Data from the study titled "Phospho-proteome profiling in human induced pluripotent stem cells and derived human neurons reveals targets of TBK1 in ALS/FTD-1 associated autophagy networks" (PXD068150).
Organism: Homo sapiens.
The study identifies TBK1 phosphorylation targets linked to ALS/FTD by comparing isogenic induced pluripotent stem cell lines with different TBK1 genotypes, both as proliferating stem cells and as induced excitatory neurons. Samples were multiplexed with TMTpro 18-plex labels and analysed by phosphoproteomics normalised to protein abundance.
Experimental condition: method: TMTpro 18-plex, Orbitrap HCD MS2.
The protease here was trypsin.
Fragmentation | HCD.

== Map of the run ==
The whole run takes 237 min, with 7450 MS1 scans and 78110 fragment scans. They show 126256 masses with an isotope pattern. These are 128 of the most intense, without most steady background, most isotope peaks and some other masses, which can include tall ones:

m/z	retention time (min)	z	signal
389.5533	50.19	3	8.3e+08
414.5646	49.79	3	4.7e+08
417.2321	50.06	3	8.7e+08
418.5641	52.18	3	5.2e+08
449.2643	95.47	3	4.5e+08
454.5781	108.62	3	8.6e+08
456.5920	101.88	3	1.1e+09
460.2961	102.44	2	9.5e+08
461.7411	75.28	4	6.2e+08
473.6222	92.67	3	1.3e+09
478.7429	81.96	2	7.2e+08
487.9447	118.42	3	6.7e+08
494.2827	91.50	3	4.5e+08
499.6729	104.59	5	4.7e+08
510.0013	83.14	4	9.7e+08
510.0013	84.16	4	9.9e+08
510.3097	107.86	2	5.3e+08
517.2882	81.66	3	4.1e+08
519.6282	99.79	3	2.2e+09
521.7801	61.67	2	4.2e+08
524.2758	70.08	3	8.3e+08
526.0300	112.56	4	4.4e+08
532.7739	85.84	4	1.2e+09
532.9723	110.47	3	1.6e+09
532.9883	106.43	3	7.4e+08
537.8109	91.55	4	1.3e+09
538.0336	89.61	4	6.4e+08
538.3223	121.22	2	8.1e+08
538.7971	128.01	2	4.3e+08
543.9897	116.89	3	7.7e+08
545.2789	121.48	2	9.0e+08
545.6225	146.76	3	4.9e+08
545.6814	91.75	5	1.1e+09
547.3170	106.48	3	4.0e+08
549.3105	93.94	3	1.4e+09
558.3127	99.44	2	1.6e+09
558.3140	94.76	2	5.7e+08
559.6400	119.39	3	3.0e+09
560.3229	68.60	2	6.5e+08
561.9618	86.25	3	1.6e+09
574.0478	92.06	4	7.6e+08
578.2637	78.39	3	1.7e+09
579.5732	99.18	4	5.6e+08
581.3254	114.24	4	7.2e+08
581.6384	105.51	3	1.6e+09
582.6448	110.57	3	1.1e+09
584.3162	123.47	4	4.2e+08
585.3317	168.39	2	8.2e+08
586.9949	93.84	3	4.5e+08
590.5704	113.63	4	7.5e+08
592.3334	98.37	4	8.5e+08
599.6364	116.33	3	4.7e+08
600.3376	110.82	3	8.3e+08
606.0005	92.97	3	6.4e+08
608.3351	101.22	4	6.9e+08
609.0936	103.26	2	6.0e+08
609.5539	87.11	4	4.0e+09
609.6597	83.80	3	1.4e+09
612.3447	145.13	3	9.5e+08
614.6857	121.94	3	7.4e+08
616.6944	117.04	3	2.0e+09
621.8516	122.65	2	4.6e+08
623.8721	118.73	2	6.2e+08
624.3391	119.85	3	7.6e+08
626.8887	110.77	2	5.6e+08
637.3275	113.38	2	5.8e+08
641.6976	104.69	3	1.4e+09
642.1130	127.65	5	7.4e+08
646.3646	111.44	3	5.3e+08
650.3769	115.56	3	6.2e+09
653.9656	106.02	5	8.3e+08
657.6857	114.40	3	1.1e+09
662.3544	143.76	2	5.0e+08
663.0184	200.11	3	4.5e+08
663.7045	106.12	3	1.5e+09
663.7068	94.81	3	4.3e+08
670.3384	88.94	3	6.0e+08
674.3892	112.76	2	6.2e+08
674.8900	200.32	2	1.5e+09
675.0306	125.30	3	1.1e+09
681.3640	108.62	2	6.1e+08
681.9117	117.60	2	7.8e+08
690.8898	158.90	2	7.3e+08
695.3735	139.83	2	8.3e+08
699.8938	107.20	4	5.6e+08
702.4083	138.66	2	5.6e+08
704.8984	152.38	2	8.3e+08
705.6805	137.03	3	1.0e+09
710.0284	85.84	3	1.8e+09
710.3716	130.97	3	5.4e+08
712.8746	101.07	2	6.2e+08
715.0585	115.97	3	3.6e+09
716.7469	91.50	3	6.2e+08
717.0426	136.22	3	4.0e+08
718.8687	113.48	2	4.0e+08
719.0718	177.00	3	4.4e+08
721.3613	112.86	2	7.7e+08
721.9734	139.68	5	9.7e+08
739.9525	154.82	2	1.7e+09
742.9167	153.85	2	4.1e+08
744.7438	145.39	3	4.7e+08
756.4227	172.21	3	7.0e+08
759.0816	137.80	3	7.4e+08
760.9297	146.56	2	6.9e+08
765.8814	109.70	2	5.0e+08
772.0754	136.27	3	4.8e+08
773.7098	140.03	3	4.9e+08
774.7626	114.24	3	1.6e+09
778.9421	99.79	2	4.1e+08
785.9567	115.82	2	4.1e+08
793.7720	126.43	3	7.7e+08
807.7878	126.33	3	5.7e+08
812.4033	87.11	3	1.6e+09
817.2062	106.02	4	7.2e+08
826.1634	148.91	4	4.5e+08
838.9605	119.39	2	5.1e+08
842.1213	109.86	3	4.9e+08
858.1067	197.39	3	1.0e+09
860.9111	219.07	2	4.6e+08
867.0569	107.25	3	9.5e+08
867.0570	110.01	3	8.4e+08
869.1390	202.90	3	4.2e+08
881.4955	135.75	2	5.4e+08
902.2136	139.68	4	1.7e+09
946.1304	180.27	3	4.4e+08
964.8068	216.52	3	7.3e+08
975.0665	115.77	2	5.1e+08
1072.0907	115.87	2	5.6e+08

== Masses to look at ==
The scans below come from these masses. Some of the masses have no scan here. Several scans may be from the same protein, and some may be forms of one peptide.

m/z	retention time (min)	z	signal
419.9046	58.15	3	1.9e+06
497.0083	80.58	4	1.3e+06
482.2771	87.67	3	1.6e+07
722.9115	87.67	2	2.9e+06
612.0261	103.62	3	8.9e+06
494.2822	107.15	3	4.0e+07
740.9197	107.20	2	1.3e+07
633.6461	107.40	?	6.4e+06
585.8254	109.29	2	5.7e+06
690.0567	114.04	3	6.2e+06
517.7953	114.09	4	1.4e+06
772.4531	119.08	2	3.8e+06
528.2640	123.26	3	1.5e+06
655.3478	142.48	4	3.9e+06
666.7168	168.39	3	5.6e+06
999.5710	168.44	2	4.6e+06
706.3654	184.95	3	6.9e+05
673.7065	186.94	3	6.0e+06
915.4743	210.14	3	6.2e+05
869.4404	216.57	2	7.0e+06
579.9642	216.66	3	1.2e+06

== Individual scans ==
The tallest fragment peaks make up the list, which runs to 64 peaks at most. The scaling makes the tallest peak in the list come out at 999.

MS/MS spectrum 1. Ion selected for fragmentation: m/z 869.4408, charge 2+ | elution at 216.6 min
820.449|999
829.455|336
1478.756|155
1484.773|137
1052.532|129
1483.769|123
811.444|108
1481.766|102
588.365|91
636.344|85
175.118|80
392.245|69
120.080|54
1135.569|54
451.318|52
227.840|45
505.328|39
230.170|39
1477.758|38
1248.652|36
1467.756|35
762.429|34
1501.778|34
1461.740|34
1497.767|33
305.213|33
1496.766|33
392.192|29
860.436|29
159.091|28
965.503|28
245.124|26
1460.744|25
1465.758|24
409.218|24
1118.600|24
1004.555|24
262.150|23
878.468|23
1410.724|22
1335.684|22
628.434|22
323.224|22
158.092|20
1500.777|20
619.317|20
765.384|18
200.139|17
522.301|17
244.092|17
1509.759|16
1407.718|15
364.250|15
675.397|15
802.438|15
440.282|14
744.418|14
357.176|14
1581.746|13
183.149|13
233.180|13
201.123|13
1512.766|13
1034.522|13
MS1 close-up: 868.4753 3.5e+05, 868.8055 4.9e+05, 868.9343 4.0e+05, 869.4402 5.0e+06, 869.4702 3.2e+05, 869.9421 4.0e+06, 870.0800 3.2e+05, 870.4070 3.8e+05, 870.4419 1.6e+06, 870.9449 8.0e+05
Labelled peaks:
| m/z | ion |
|---|---|
| 175.118 | y1 +R |
| 262.150 | y2 +S |
| 409.218 | y3 +F |
| 522.301 | y4 +I |
| 636.344 | y5 +N |
| 765.384 | y6 +E |
| 878.468 | y7 +L |
| 965.503 | y8 +S |
| 1052.532 | y9 +S |
| 392.245 | b1 +[TMTpro]-S |
| 505.328 | b2 +L |
| 158.092 | y1-NH3 |
| 245.124 | y2-NH3 |
| 392.192 | y3-NH3 |
| 619.317 | y5-NH3 |
| 1034.522 | y9-H2O |
| 1135.569 | y10-H3PO4 |
| 1248.652 | y11-H3PO4 |
| 588.365 | b3-H3PO4 |
| 675.397 | b4-H3PO4 |
| 762.429 | b5-H3PO4 |
| 1004.555 | b7-H3PO4 |
| 1118.600 | b8-H3PO4 |
| 364.250 | a1 |
| 820.449 | parent-H3PO4++ |
| 860.436 | parent-H2O++ |
| 201.123 | internal-SL |
| 244.092 | internal-EN |
| 357.176 | internal-LEN |
| 120.080 | immonium F |
| 305.213 | tag ion |
Leading candidate: [TMTpro]-SLT[Phospho]SSLENIFSR - good, 95%

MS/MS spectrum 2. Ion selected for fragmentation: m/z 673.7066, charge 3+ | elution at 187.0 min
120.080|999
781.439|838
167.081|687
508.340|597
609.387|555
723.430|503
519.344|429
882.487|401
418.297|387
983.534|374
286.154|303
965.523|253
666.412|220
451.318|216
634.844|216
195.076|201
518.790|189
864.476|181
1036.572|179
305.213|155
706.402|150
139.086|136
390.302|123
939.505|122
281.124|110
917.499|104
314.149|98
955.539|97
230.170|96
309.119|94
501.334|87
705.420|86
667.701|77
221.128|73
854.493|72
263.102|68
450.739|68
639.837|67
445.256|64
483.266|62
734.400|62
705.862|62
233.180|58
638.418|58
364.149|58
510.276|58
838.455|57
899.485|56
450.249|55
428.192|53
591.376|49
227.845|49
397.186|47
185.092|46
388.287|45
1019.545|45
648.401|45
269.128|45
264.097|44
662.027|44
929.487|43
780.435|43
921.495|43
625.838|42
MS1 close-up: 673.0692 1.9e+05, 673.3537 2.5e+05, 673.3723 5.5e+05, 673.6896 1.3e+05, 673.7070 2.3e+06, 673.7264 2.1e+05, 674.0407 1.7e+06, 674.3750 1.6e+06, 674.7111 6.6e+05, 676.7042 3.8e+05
Labelled peaks:
| m/z | ion |
|---|---|
| 451.318 | y1 +K[TMTpro] |
| 508.340 | y2 +G |
| 609.387 | y3 +T |
| 723.430 | y4 +N |
| 445.256 | y6++ +S[Dehydrated]P |
| 1036.572 | y7 +F |
| 518.790 | y7++ |
| 418.297 | b1 +[TMTpro]-L |
| 519.344 | b2 +T |
| 666.412 | b3 +F |
| 781.439 | b4 +D |
| 882.487 | b5 +T |
| 983.534 | b6 +T |
| 591.376 | y3-H2O |
| 705.420 | y4-H2O |
| 706.402 | y4-NH3 |
| 1019.545 | y7-NH3 |
| 510.276 | y7-NH3++ |
| 501.334 | b2-H2O |
| 648.401 | b3-H2O |
| 864.476 | b5-H2O |
| 965.523 | b6-H2O |
| 390.302 | a1 |
| 638.418 | a3 |
| 854.493 | a5 |
| 955.539 | a6 |
| 667.701 | parent-H2O+++ |
| 139.086 | internal-S[Dehydrated]P-CO |
| 167.081 | internal-S[Dehydrated]P |
| 263.102 | internal-FD |
| 281.124 | internal-S[Dehydrated]PN |
| 314.149 | internal-FS[Dehydrated]P |
| 364.149 | internal-TFD |
| 428.192 | internal-FS[Dehydrated]PN |
| 120.080 | immonium F |
| 305.213 | tag ion |
Leading candidate: [TMTpro]-LTFDTTFS[Dehydrated]PNTGK[TMTpro] - good, 85%

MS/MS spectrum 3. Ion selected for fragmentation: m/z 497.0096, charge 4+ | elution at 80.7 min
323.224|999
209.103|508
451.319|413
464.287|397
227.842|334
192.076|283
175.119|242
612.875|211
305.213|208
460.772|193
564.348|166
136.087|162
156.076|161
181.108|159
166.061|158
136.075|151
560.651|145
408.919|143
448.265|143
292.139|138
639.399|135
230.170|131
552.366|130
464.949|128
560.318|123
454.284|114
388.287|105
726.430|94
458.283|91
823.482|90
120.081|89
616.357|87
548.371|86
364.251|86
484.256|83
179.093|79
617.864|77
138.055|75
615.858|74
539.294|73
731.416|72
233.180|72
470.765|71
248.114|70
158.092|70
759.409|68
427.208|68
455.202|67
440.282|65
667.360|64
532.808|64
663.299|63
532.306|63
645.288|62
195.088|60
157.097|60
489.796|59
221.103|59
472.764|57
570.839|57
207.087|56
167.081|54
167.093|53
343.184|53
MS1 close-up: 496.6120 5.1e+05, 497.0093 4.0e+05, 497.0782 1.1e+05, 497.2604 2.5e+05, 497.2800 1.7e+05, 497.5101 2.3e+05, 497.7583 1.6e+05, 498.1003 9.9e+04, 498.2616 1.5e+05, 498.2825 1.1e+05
Labelled peaks:
| m/z | ion |
|---|---|
| 451.319 | y1 +K[TMTpro] |
| 552.366 | y2 +T |
| 639.399 | y3 +S |
| 726.430 | y4 +S |
| 823.482 | y5 +P |
| 460.772 | y6++ +P |
| 484.256 | b6-H3PO4++ |
| 120.081 | immonium F |
| 305.213 | tag ion |
Leading candidate: [TMTpro]-AHT[Phospho]FSHPPSSTK[TMTpro] - tentative, 50% / [TMTpro]-AHTFS[Phospho]HPPSSTK[TMTpro] - tentative, 40%
The fragments leave the site open.

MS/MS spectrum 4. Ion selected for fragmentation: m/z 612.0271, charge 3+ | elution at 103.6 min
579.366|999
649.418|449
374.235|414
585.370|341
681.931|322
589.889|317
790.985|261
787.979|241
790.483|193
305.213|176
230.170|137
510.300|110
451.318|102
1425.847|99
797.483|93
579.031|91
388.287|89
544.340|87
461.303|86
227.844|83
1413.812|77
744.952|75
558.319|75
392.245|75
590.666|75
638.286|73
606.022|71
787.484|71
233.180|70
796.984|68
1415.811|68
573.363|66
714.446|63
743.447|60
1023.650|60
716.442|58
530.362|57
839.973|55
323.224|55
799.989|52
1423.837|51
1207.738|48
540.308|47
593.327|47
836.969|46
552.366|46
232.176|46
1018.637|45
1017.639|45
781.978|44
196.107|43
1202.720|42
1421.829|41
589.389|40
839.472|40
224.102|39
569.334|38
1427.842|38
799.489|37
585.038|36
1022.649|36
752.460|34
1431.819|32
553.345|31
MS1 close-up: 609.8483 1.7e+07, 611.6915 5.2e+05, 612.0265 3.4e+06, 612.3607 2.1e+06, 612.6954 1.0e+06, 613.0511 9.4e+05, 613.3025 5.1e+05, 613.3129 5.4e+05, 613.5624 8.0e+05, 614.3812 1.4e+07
Labelled peaks:
| m/z | ion |
|---|---|
| 451.318 | y1 +K[TMTpro] |
| 552.366 | y2 +T |
| 649.418 | y3 +P |
| 589.889 | y5++ +PK[TMTpro] |
| 681.931 | y7++ +PS |
| 593.327 | b5++ |
| 558.319 | b3-H3PO4 |
| 638.286 | b3-H2O |
| 544.340 | b5-H3PO4++ |
| 579.366 | parent-H3PO4+++ |
| 606.022 | parent-H2O+++ |
| 714.446 | internal-PSPK[TMTpro] |
| 305.213 | tag ion |
Leading candidate: [TMTpro]-S[Phospho]PSPK[TMTpro]PTK[TMTpro] - good, 95%

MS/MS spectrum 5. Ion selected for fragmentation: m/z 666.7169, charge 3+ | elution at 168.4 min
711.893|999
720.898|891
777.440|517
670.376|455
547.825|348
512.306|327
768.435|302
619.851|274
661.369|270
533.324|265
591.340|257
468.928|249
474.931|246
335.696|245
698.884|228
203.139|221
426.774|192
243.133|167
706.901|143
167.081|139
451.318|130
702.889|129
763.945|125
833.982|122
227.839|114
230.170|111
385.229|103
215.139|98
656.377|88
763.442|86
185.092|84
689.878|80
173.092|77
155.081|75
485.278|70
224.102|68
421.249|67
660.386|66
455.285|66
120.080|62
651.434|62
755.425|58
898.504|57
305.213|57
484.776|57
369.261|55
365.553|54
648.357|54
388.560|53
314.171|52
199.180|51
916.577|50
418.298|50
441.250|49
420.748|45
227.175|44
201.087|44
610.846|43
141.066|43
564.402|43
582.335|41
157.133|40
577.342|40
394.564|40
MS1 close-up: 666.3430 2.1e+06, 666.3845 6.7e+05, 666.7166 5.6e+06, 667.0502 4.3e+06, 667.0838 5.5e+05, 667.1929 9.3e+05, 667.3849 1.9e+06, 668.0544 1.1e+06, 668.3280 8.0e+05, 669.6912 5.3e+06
Labelled peaks:
| m/z | ion |
|---|---|
| 203.139 | y2 +AL |
| 369.261 | b1++ +[TMTpro]-K[TMTpro] |
| 426.774 | b2++ +D |
| 455.285 | b3++ +G |
| 512.306 | b4++ +N |
| 547.825 | b5++ +A |
| 591.340 | b6++ +S |
| 619.851 | b7++ +G |
| 670.376 | b8++ +T |
| 720.898 | b9++ +T |
| 777.440 | b10++ +L |
| 833.982 | b11++ +L |
| 898.504 | b12++ +E |
| 314.171 | y3-H2O |
| 582.335 | b6-H2O++ |
| 610.846 | b7-H2O++ |
| 661.369 | b8-H2O++ |
| 711.893 | b9-H2O++ |
| 768.435 | b10-H2O++ |
| 173.092 | internal-EA-CO |
| 199.180 | internal-LL-CO |
| 201.087 | internal-EA |
| 215.139 | internal-TL |
| 227.175 | internal-LL |
| 243.133 | internal-LE |
| 305.213 | tag ion |
Leading candidate: [TMTpro]-K[TMTpro]DGNASGTTLLEAL - firm, 99%

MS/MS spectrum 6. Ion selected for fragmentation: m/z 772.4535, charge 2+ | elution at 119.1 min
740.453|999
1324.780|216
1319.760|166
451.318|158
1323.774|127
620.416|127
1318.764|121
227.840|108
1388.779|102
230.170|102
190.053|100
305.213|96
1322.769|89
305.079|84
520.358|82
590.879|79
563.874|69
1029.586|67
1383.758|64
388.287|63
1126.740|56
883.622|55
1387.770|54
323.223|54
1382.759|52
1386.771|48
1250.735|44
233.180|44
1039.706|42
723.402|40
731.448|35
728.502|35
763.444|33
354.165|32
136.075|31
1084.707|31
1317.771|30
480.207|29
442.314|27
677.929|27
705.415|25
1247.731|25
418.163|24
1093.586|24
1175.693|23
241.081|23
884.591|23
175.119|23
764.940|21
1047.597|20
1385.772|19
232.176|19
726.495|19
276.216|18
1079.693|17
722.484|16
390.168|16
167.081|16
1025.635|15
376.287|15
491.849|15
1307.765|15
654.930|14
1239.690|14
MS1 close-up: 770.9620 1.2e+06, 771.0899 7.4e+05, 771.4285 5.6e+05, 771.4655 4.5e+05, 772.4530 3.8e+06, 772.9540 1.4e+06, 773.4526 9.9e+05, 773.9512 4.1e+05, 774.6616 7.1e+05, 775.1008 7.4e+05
Labelled peaks:
| m/z | ion |
|---|---|
| 451.318 | y1 +K[TMTpro] |
| 883.622 | y2 +K[TMTpro] |
| 1039.706 | y4 +GV |
| 520.358 | y4++ |
| 1126.740 | y5 +S |
| 563.874 | y5++ |
| 620.416 | y6++ +L |
| 677.929 | y7++ +D |
| 190.053 | b1 +[Acetyl]-M[Oxidation] |
| 305.079 | b2 +D |
| 418.163 | b3 +L |
| 1093.586 | b7 |
| 241.081 | b2-CH4SO |
| 354.165 | b3-CH4SO |
| 1029.586 | b7-CH4SO |
| 390.168 | a3 |
| 740.453 | parent-CH4SO++ |
| 763.444 | parent-H2O++ |
| 305.213 | tag ion |
Leading candidate: [Acetyl]-M[Oxidation]DLSGVK[TMTpro]K[TMTpro] - firm, 99%

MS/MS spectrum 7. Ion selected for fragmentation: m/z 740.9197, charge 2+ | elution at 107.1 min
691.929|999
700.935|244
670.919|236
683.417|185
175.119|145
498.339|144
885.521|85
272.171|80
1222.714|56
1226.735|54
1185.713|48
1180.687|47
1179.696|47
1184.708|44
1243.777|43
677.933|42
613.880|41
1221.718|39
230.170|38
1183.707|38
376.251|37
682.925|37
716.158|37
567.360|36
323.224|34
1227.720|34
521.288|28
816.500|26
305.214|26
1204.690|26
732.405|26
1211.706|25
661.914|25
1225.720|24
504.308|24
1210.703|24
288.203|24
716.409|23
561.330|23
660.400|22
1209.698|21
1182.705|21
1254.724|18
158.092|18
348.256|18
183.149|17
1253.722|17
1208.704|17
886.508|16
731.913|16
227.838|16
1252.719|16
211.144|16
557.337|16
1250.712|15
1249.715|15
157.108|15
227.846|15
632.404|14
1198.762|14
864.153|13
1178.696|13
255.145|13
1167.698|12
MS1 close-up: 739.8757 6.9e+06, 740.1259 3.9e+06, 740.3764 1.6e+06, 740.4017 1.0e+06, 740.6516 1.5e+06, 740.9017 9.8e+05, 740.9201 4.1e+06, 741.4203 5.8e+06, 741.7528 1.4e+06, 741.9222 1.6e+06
Labelled peaks:
| m/z | ion |
|---|---|
| 175.119 | y1 +R |
| 288.203 | y2 +L |
| 498.339 | y4 +PL |
| 376.251 | b1 +[TMTpro]-A |
| 504.308 | b2 +Q |
| 561.330 | b3 +G |
| 660.400 | b4 +V |
| 816.500 | b5 +R |
| 157.108 | y1-H2O |
| 158.092 | y1-NH3 |
| 567.360 | y5-H3PO4 |
| 885.521 | b6-H3PO4 |
| 348.256 | a1 |
| 632.404 | a4 |
| 691.929 | parent-H3PO4++ |
| 731.913 | parent-H2O++ |
| 732.405 | parent-NH3++ |
| 183.149 | internal-PL-CO |
| 211.144 | internal-PL |
| 305.214 | tag ion |
Leading candidate: [TMTpro]-AQGVRS[Phospho]PLLR - firm, 99%

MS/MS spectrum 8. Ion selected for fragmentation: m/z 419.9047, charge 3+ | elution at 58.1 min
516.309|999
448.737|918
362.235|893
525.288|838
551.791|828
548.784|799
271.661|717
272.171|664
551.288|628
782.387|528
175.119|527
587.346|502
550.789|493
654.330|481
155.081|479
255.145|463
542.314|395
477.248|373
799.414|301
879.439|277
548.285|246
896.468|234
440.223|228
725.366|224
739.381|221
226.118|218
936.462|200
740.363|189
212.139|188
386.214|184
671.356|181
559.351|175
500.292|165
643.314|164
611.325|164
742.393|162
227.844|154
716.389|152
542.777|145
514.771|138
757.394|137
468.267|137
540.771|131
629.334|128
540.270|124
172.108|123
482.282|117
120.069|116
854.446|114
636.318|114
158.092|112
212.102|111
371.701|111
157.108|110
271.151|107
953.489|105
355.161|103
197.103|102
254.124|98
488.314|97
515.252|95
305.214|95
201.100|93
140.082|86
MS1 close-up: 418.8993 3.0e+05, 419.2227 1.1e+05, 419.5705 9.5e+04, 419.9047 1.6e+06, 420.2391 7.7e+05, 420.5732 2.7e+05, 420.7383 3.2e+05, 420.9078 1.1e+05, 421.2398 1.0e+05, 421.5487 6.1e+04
Labelled peaks:
| m/z | ion |
|---|---|
| 175.119 | y1 +R |
| 272.171 | y2 +P |
| 542.314 | y5 +GGR |
| 271.661 | y5++ |
| 671.356 | y6 +E |
| 742.393 | y7 +A |
| 371.701 | y7++ |
| 799.414 | y8 +G |
| 896.468 | y9 +P |
| 448.737 | y9++ |
| 362.235 | b1 +[TMTpro]-G |
| 516.309 | b3 +PG |
| 587.346 | b4 +A |
| 716.389 | b5 +E |
| 157.108 | y1-H2O |
| 158.092 | y1-NH3 |
| 255.145 | y2-NH3 |
| 468.267 | y4-NH3 |
| 525.288 | y5-NH3 |
| 654.330 | y6-NH3 |
| 725.366 | y7-NH3 |
| 782.387 | y8-NH3 |
| 879.439 | y9-NH3 |
| 440.223 | y9-NH3++ |
| 488.314 | a3 |
| 559.351 | a4 |
| 155.081 | internal-PG |
| 226.118 | internal-PGA |
| 271.151 | internal-GGR |
| 355.161 | internal-PGAE |
| 305.214 | tag ion |
Leading candidate: [TMTpro]-GPGAEGGRPR - firm, 99%

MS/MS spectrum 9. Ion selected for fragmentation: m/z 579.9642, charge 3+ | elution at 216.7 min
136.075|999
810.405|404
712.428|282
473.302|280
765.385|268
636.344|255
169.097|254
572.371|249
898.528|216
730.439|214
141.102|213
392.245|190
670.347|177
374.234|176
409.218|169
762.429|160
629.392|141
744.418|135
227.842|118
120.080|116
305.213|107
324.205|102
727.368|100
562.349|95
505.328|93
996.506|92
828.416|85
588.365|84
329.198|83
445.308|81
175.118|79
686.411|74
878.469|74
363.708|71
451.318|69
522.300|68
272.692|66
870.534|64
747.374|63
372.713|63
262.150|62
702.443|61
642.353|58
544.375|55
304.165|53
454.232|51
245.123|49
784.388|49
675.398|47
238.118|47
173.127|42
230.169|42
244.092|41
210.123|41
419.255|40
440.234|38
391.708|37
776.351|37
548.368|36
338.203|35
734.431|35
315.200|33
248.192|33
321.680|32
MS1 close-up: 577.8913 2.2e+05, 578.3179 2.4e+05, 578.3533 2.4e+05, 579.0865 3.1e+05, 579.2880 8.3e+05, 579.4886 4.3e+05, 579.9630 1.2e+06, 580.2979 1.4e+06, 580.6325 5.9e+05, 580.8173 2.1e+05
The same neutral mass as scan 1, in a different charge state and at about the same time. The peaks in common include that scan's b2, y1, y2, y3, y4, y5, y6 and y7.
Labelled peaks:
| m/z | ion |
|---|---|
| 175.118 | y1 +R |
| 262.150 | y2 +S |
| 409.218 | y3 +F |
| 522.300 | y4 +I |
| 636.344 | y5 +N |
| 765.385 | y6 +E |
| 878.469 | y7 +L |
| 392.245 | b1 +[TMTpro]-S |
| 505.328 | b2 +L |
| 245.123 | y2-NH3 |
| 747.374 | y6-H2O |
| 588.365 | b3-H3PO4 |
| 675.398 | b4-H3PO4 |
| 762.429 | b5-H3PO4 |
| 120.080 | immonium F |
| 305.213 | tag ion |
Leading candidate: [TMTpro]-SLT[Phospho]SSLENIFSR - tentative, 60% / [TMTpro]-SLTS[Phospho]SLENIFSR - speculative, 35% / [TMTpro]-SLTSS[Phospho]LENIFSR - speculative, 5%
The fragments leave the site open.

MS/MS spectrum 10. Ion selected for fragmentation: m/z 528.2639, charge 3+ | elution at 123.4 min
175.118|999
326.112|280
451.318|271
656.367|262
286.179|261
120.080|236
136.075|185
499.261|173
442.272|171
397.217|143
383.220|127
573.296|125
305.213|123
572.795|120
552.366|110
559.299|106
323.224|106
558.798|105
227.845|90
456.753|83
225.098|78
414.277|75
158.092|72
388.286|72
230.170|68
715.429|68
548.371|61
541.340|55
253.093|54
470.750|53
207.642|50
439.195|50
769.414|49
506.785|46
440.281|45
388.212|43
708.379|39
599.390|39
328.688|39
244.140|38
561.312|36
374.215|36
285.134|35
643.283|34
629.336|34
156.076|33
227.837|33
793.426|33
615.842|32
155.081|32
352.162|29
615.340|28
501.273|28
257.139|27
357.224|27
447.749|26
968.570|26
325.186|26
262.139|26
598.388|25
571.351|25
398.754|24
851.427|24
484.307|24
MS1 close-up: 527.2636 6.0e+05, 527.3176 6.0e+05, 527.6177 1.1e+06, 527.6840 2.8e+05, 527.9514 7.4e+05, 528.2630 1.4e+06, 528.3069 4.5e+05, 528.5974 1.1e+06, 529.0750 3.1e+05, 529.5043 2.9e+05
Labelled peaks:
| m/z | ion |
|---|---|
| 175.118 | y1 +R |
| 326.112 | y2 +C[Trioxidation] |
| 439.195 | y3 +I |
| 643.283 | y5 +GF |
| 442.272 | b1 +[TMTpro]-H |
| 541.340 | b2 +V |
| 656.367 | b3 +D |
| 328.688 | b3++ |
| 793.426 | b4 +H |
| 397.217 | b4++ |
| 470.750 | b5++ +F |
| 499.261 | b6++ +G |
| 572.795 | b7++ +F |
| 629.336 | b8++ +I |
| 158.092 | y1-NH3 |
| 388.212 | b4-H2O++ |
| 414.277 | a1 |
| 225.098 | internal-DH-CO |
| 253.093 | internal-DH |
| 257.139 | internal-HF-CO |
| 285.134 | internal-HF |
| 352.162 | internal-VDH |
| 120.080 | immonium F |
| 305.213 | tag ion |
| 573.296 | b7++ M+1 |
Leading candidate: [TMTpro]-HVDHFGFIC[Trioxidation]R - good, 90%

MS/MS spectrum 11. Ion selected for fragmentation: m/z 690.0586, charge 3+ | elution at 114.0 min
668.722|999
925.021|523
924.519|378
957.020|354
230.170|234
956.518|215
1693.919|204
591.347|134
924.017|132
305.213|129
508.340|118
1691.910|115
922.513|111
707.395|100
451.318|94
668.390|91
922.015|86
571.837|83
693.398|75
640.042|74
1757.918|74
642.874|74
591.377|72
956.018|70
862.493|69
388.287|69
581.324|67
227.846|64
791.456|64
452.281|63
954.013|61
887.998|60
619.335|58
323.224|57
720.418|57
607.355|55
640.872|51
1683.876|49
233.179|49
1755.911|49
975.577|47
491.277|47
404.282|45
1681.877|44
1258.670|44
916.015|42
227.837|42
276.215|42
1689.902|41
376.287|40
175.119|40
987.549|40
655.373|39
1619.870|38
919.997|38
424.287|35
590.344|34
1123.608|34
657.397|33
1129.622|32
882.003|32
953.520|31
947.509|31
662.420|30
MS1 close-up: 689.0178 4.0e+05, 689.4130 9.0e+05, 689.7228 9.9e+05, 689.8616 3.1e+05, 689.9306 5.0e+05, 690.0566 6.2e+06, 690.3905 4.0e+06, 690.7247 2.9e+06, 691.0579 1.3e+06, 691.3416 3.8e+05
Labelled peaks:
| m/z | ion |
|---|---|
| 451.318 | y1 +K[TMTpro] |
| 508.340 | y2 +G |
| 655.373 | y3 +M[Oxidation] |
| 452.281 | b1 +[TMTpro]-F |
| 581.324 | b2 +E |
| 571.837 | b4++ +K[TMTpro]E |
| 607.355 | b5++ +A |
| 642.874 | b6++ +A |
| 707.395 | b7++ +E |
| 591.377 | y3-CH4SO |
| 720.418 | y4-CH4SO |
| 791.456 | y5-CH4SO |
| 862.493 | y6-CH4SO |
| 424.287 | a1 |
| 668.722 | parent-CH4SO+++ |
| 305.213 | tag ion |
Leading candidate: [TMTpro]-FEK[TMTpro]EAAEM[Oxidation]GK[TMTpro] - good, 90%

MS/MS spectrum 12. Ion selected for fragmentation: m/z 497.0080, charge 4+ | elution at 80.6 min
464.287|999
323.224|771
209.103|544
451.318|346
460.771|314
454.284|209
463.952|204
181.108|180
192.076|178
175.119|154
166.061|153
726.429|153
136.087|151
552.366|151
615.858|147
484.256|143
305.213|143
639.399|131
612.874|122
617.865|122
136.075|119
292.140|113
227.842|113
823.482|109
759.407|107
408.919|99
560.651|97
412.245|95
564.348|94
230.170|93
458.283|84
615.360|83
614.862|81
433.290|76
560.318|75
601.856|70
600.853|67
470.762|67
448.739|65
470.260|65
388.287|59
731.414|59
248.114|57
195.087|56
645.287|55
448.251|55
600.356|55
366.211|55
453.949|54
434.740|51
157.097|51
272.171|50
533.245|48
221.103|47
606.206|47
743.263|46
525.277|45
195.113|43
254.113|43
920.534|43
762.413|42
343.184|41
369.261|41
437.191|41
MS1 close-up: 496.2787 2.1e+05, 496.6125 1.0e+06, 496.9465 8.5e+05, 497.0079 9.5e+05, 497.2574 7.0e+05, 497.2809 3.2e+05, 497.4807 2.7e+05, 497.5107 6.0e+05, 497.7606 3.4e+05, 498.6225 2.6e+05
Labelled peaks:
| m/z | ion |
|---|---|
| 451.318 | y1 +K[TMTpro] |
| 552.366 | y2 +T |
| 639.399 | y3 +S |
| 726.429 | y4 +S |
| 823.482 | y5 +P |
| 412.245 | y5++ |
| 920.534 | y6 +P |
| 460.771 | y6++ |
| 533.245 | b6++ |
| 484.256 | b6-H3PO4++ |
| 305.213 | tag ion |
Leading candidate: [TMTpro]-AHT[Phospho]FSHPPSSTK[TMTpro] - tentative, 55% / [TMTpro]-AHTFS[Phospho]HPPSSTK[TMTpro] - tentative, 40%
The fragments leave the site open.

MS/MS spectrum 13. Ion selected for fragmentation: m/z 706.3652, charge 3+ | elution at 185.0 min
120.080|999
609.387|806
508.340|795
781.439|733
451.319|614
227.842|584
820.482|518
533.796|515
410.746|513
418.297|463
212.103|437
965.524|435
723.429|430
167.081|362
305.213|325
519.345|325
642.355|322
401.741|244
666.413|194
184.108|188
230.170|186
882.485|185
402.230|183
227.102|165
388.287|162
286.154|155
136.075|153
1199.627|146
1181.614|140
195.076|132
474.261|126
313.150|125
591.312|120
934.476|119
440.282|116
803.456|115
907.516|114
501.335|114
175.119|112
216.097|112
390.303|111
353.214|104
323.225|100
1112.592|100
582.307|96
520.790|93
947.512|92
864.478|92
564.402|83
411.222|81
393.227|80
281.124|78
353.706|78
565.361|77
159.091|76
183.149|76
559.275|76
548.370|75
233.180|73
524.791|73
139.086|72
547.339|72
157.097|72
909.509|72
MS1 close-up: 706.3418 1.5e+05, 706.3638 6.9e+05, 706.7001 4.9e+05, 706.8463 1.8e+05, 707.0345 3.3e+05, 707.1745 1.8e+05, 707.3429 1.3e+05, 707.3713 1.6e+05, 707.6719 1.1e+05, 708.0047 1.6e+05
Against scan 2, this peptide measures about 97.98 Da heavier. Recurring here: scan 2's b2, b3, b4, b5, y1, y2, y3 and y4.
Labelled peaks:
| m/z | ion |
|---|---|
| 451.319 | y1 +K[TMTpro] |
| 508.340 | y2 +G |
| 609.387 | y3 +T |
| 723.429 | y4 +N |
| 820.482 | y5 +P |
| 410.746 | y5++ |
| 907.516 | y6 +S |
| 418.297 | b1 +[TMTpro]-L |
| 519.345 | b2 +T |
| 666.413 | b3 +F |
| 781.439 | b4 +D |
| 882.485 | b5 +T |
| 353.214 | y4-H2O++ |
| 353.706 | y4-NH3++ |
| 803.456 | y5-NH3 |
| 401.741 | y5-H2O++ |
| 402.230 | y5-NH3++ |
| 501.335 | b2-H2O |
| 864.478 | b5-H2O |
| 965.524 | b6-H3PO4 |
| 1112.592 | b7-H3PO4 |
| 1199.627 | b8-H3PO4 |
| 390.303 | a1 |
| 184.108 | internal-PN-CO |
| 212.103 | internal-PN |
| 216.097 | internal-NT |
| 313.150 | internal-PNT |
| 120.080 | immonium F |
| 305.213 | tag ion |
Leading candidate: [TMTpro]-LTFDTT[Phospho]FSPNTGK[TMTpro] - good, 85% / [TMTpro]-LTFDTTFS[Phospho]PNTGK[TMTpro] - speculative, 10%
The fragments leave the site open.

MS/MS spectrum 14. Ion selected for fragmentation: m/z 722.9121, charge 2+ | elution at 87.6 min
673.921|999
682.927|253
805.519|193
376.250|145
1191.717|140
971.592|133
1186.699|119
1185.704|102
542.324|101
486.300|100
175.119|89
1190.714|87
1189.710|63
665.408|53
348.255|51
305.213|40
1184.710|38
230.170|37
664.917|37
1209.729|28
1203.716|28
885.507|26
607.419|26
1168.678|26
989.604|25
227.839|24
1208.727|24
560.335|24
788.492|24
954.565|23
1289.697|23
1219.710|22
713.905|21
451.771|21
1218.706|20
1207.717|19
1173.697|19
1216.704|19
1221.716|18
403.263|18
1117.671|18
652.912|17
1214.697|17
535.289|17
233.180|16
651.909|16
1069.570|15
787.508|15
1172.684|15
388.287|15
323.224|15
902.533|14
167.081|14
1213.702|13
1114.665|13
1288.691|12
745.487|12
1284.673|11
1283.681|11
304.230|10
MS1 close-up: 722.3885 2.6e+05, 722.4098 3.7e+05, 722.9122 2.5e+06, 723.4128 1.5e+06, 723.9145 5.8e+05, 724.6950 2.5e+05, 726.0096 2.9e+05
Labelled peaks:
| m/z | ion |
|---|---|
| 175.119 | y1 +R |
| 607.419 | y2 +K[TMTpro] |
| 805.519 | y4 +PT |
| 403.263 | y4++ |
| 1069.570 | y6 +PS[Phospho] |
| 535.289 | y6++ |
| 376.250 | b1 +[TMTpro]-A |
| 787.508 | y4-H2O |
| 788.492 | y4-NH3 |
| 971.592 | y6-H3PO4 |
| 486.300 | y6-H3PO4++ |
| 542.324 | b3-H3PO4 |
| 348.255 | a1 |
| 673.921 | parent-H3PO4++ |
| 713.905 | parent-H2O++ |
| 305.213 | tag ion |
Leading candidate: [TMTpro]-APS[Phospho]PTK[TMTpro]R - good, 90%

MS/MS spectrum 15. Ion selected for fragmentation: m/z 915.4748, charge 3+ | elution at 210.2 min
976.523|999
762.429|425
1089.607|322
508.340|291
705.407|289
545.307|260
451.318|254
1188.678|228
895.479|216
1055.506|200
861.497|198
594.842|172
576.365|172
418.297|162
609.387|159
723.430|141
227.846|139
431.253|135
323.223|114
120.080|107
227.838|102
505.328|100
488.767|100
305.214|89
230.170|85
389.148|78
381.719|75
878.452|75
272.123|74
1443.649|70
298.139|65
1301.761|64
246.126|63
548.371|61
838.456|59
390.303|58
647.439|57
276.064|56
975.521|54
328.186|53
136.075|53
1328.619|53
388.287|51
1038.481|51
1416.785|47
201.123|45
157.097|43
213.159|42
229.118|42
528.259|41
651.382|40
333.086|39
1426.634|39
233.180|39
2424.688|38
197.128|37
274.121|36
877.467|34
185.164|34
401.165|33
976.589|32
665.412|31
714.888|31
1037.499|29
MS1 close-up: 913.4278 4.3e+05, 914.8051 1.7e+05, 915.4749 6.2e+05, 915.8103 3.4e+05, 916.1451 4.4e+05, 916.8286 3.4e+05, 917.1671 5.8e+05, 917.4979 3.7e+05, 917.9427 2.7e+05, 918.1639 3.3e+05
Labelled peaks:
| m/z | ion |
|---|---|
| 451.318 | y1 +K[TMTpro] |
| 508.340 | y2 +G |
| 609.387 | y3 +T |
| 723.430 | y4 +N |
| 838.456 | y5 +D |
| 895.479 | y6 +G |
| 1055.506 | y7 +C[Carbamidomethyl] |
| 528.259 | y7++ |
| 1328.619 | y9 +C[Carbamidomethyl]L |
| 1443.649 | y10 +D |
| 418.297 | b1 +[TMTpro]-I |
| 505.328 | b2 +S |
| 576.365 | b3 +A |
| 705.407 | b4 +E |
| 762.429 | b5 +G |
| 861.497 | b6 +V |
| 976.523 | b7 +D |
| 1089.607 | b8 +I |
| 1188.678 | b9 +V |
| 1301.761 | b10 +L |
| 1416.785 | b11 +D |
| 877.467 | y6-H2O |
| 878.452 | y6-NH3 |
| 1037.499 | y7-H2O |
| 1038.481 | y7-NH3 |
| 1426.634 | y10-NH3 |
| 390.303 | a1 |
| 548.371 | a3 |
| 157.097 | internal-GV |
| 185.164 | internal-IV-CO |
| 201.123 | internal-DI-CO |
| 213.159 | internal-IV |
| 229.118 | internal-DI |
| 246.126 | internal-C[Carbamidomethyl]L-CO |
| 272.123 | internal-GVD |
| 274.121 | internal-C[Carbamidomethyl]L |
| 276.064 | internal-DC[Carbamidomethyl] |
| 328.186 | internal-VDI |
| 333.086 | internal-C[Carbamidomethyl]GD |
| 389.148 | internal-LDC[Carbamidomethyl] |
| 401.165 | internal-EGVD |
| 305.214 | tag ion |
Leading candidate: [TMTpro]-ISAEGVDIVLDC[Carbamidomethyl]LC[Carbamidomethyl]GDNTGK[TMTpro] - firm, 99%

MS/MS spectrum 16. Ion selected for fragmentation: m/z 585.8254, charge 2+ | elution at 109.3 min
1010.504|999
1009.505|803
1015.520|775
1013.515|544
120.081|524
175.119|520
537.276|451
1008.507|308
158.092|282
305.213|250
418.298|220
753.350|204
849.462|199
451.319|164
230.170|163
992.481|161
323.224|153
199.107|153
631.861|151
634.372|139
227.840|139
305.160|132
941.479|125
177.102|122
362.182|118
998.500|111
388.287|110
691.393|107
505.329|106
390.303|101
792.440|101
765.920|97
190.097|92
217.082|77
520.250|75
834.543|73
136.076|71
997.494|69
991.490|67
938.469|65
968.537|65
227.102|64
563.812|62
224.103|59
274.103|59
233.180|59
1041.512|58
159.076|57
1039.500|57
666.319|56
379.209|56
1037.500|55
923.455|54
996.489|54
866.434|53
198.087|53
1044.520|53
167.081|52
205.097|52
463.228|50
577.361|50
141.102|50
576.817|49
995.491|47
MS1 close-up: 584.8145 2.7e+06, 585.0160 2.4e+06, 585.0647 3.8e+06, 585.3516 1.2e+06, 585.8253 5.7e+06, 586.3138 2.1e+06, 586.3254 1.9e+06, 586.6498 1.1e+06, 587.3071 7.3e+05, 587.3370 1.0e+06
Labelled peaks:
| m/z | ion |
|---|---|
| 175.119 | y1 +R |
| 379.209 | y3 +GF |
| 537.276 | y5 +GT |
| 666.319 | y6 +E |
| 753.350 | y7 +S |
| 418.298 | b1 +[TMTpro]-I |
| 505.329 | b2 +S |
| 634.372 | b3 +E |
| 691.393 | b4 +G |
| 792.440 | b5 +T |
| 849.462 | b6 +G |
| 158.092 | y1-NH3 |
| 305.160 | y2-NH3 |
| 362.182 | y3-NH3 |
| 463.228 | y4-NH3 |
| 520.250 | y5-NH3 |
| 390.303 | a1 |
| 576.817 | parent-H2O++ |
| 274.103 | internal-SEG |
| 120.081 | immonium F |
| 305.213 | tag ion |
Leading candidate: [TMTpro]-ISEGTGFR - firm, 99%

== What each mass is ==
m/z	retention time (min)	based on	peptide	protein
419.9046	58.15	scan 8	[TMTpro]-GPGAEGGRPR	TSR3
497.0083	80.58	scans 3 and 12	[TMTpro]-AHT[Phospho]FSHPPSSTK[TMTpro] (site uncertain)	TBC1D4
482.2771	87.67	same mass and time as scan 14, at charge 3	[TMTpro]-APS[Phospho]PTK[TMTpro]R	RNPS1
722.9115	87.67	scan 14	[TMTpro]-APS[Phospho]PTK[TMTpro]R	RNPS1
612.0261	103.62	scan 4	[TMTpro]-S[Phospho]PSPK[TMTpro]PTK[TMTpro]	RNPS1
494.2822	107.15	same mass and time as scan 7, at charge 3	[TMTpro]-AQGVRS[Phospho]PLLR	TBC1D4
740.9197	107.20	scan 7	[TMTpro]-AQGVRS[Phospho]PLLR	TBC1D4
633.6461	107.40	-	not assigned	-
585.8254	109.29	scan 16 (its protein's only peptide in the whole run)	[TMTpro]-ISEGTGFR	DDX52 (rests on one peptide)
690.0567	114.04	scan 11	[TMTpro]-FEK[TMTpro]EAAEM[Oxidation]GK[TMTpro]	EEF1A1 (or a close relative)
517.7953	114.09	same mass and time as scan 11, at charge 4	[TMTpro]-FEK[TMTpro]EAAEM[Oxidation]GK[TMTpro]	EEF1A1 (or a close relative)
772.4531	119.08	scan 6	[Acetyl]-M[Oxidation]DLSGVK[TMTpro]K[TMTpro]	RNPS1
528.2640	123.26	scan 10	[TMTpro]-HVDHFGFIC[Trioxidation]R	TBC1D4 (or a close relative)
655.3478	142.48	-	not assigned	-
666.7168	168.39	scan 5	[TMTpro]-K[TMTpro]DGNASGTTLLEAL	EEF1A1 (or a close relative)
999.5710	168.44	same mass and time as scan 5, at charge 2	[TMTpro]-K[TMTpro]DGNASGTTLLEAL	EEF1A1 (or a close relative)
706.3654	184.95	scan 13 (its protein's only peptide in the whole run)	[TMTpro]-LTFDTT[Phospho]FSPNTGK[TMTpro] (site uncertain)	VDAC2 (rests on one peptide)
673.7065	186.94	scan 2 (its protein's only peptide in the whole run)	[TMTpro]-LTFDTTFS[Dehydrated]PNTGK[TMTpro]	VDAC2 (rests on one peptide)
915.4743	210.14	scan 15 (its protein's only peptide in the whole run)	[TMTpro]-ISAEGVDIVLDC[Carbamidomethyl]LC[Carbamidomethyl]GDNTGK[TMTpro]	VAT1L (rests on one peptide)
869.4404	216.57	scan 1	[TMTpro]-SLT[Phospho]SSLENIFSR	TBC1D4
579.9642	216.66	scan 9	[TMTpro]-SLT[Phospho]SSLENIFSR (site uncertain)	TBC1D4

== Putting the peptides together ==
- Scans 1, 3, 7, 9, 10 and 12: 4 peptides of TBC1 domain family member 4 (TBC1D4, O60343). These scans cover residues 394-403, 566-577, 640-651 and 661-670 of its 1298 residues. 1 of the peptides could also come from a close relative.
- Scans 4, 6 and 14: 3 peptides of RNA-binding protein with serine-rich domain 1 (RNPS1, Q15287). These scans cover residues 1-8, 25-31 and 155-162 of its 305 residues.
- Scans 5 and 11: 2 peptides of Elongation factor 1-alpha 1 (EEF1A1, P68104). These scans cover residues 42-51 and 219-232 of its 462 residues. Each could also come from a close relative.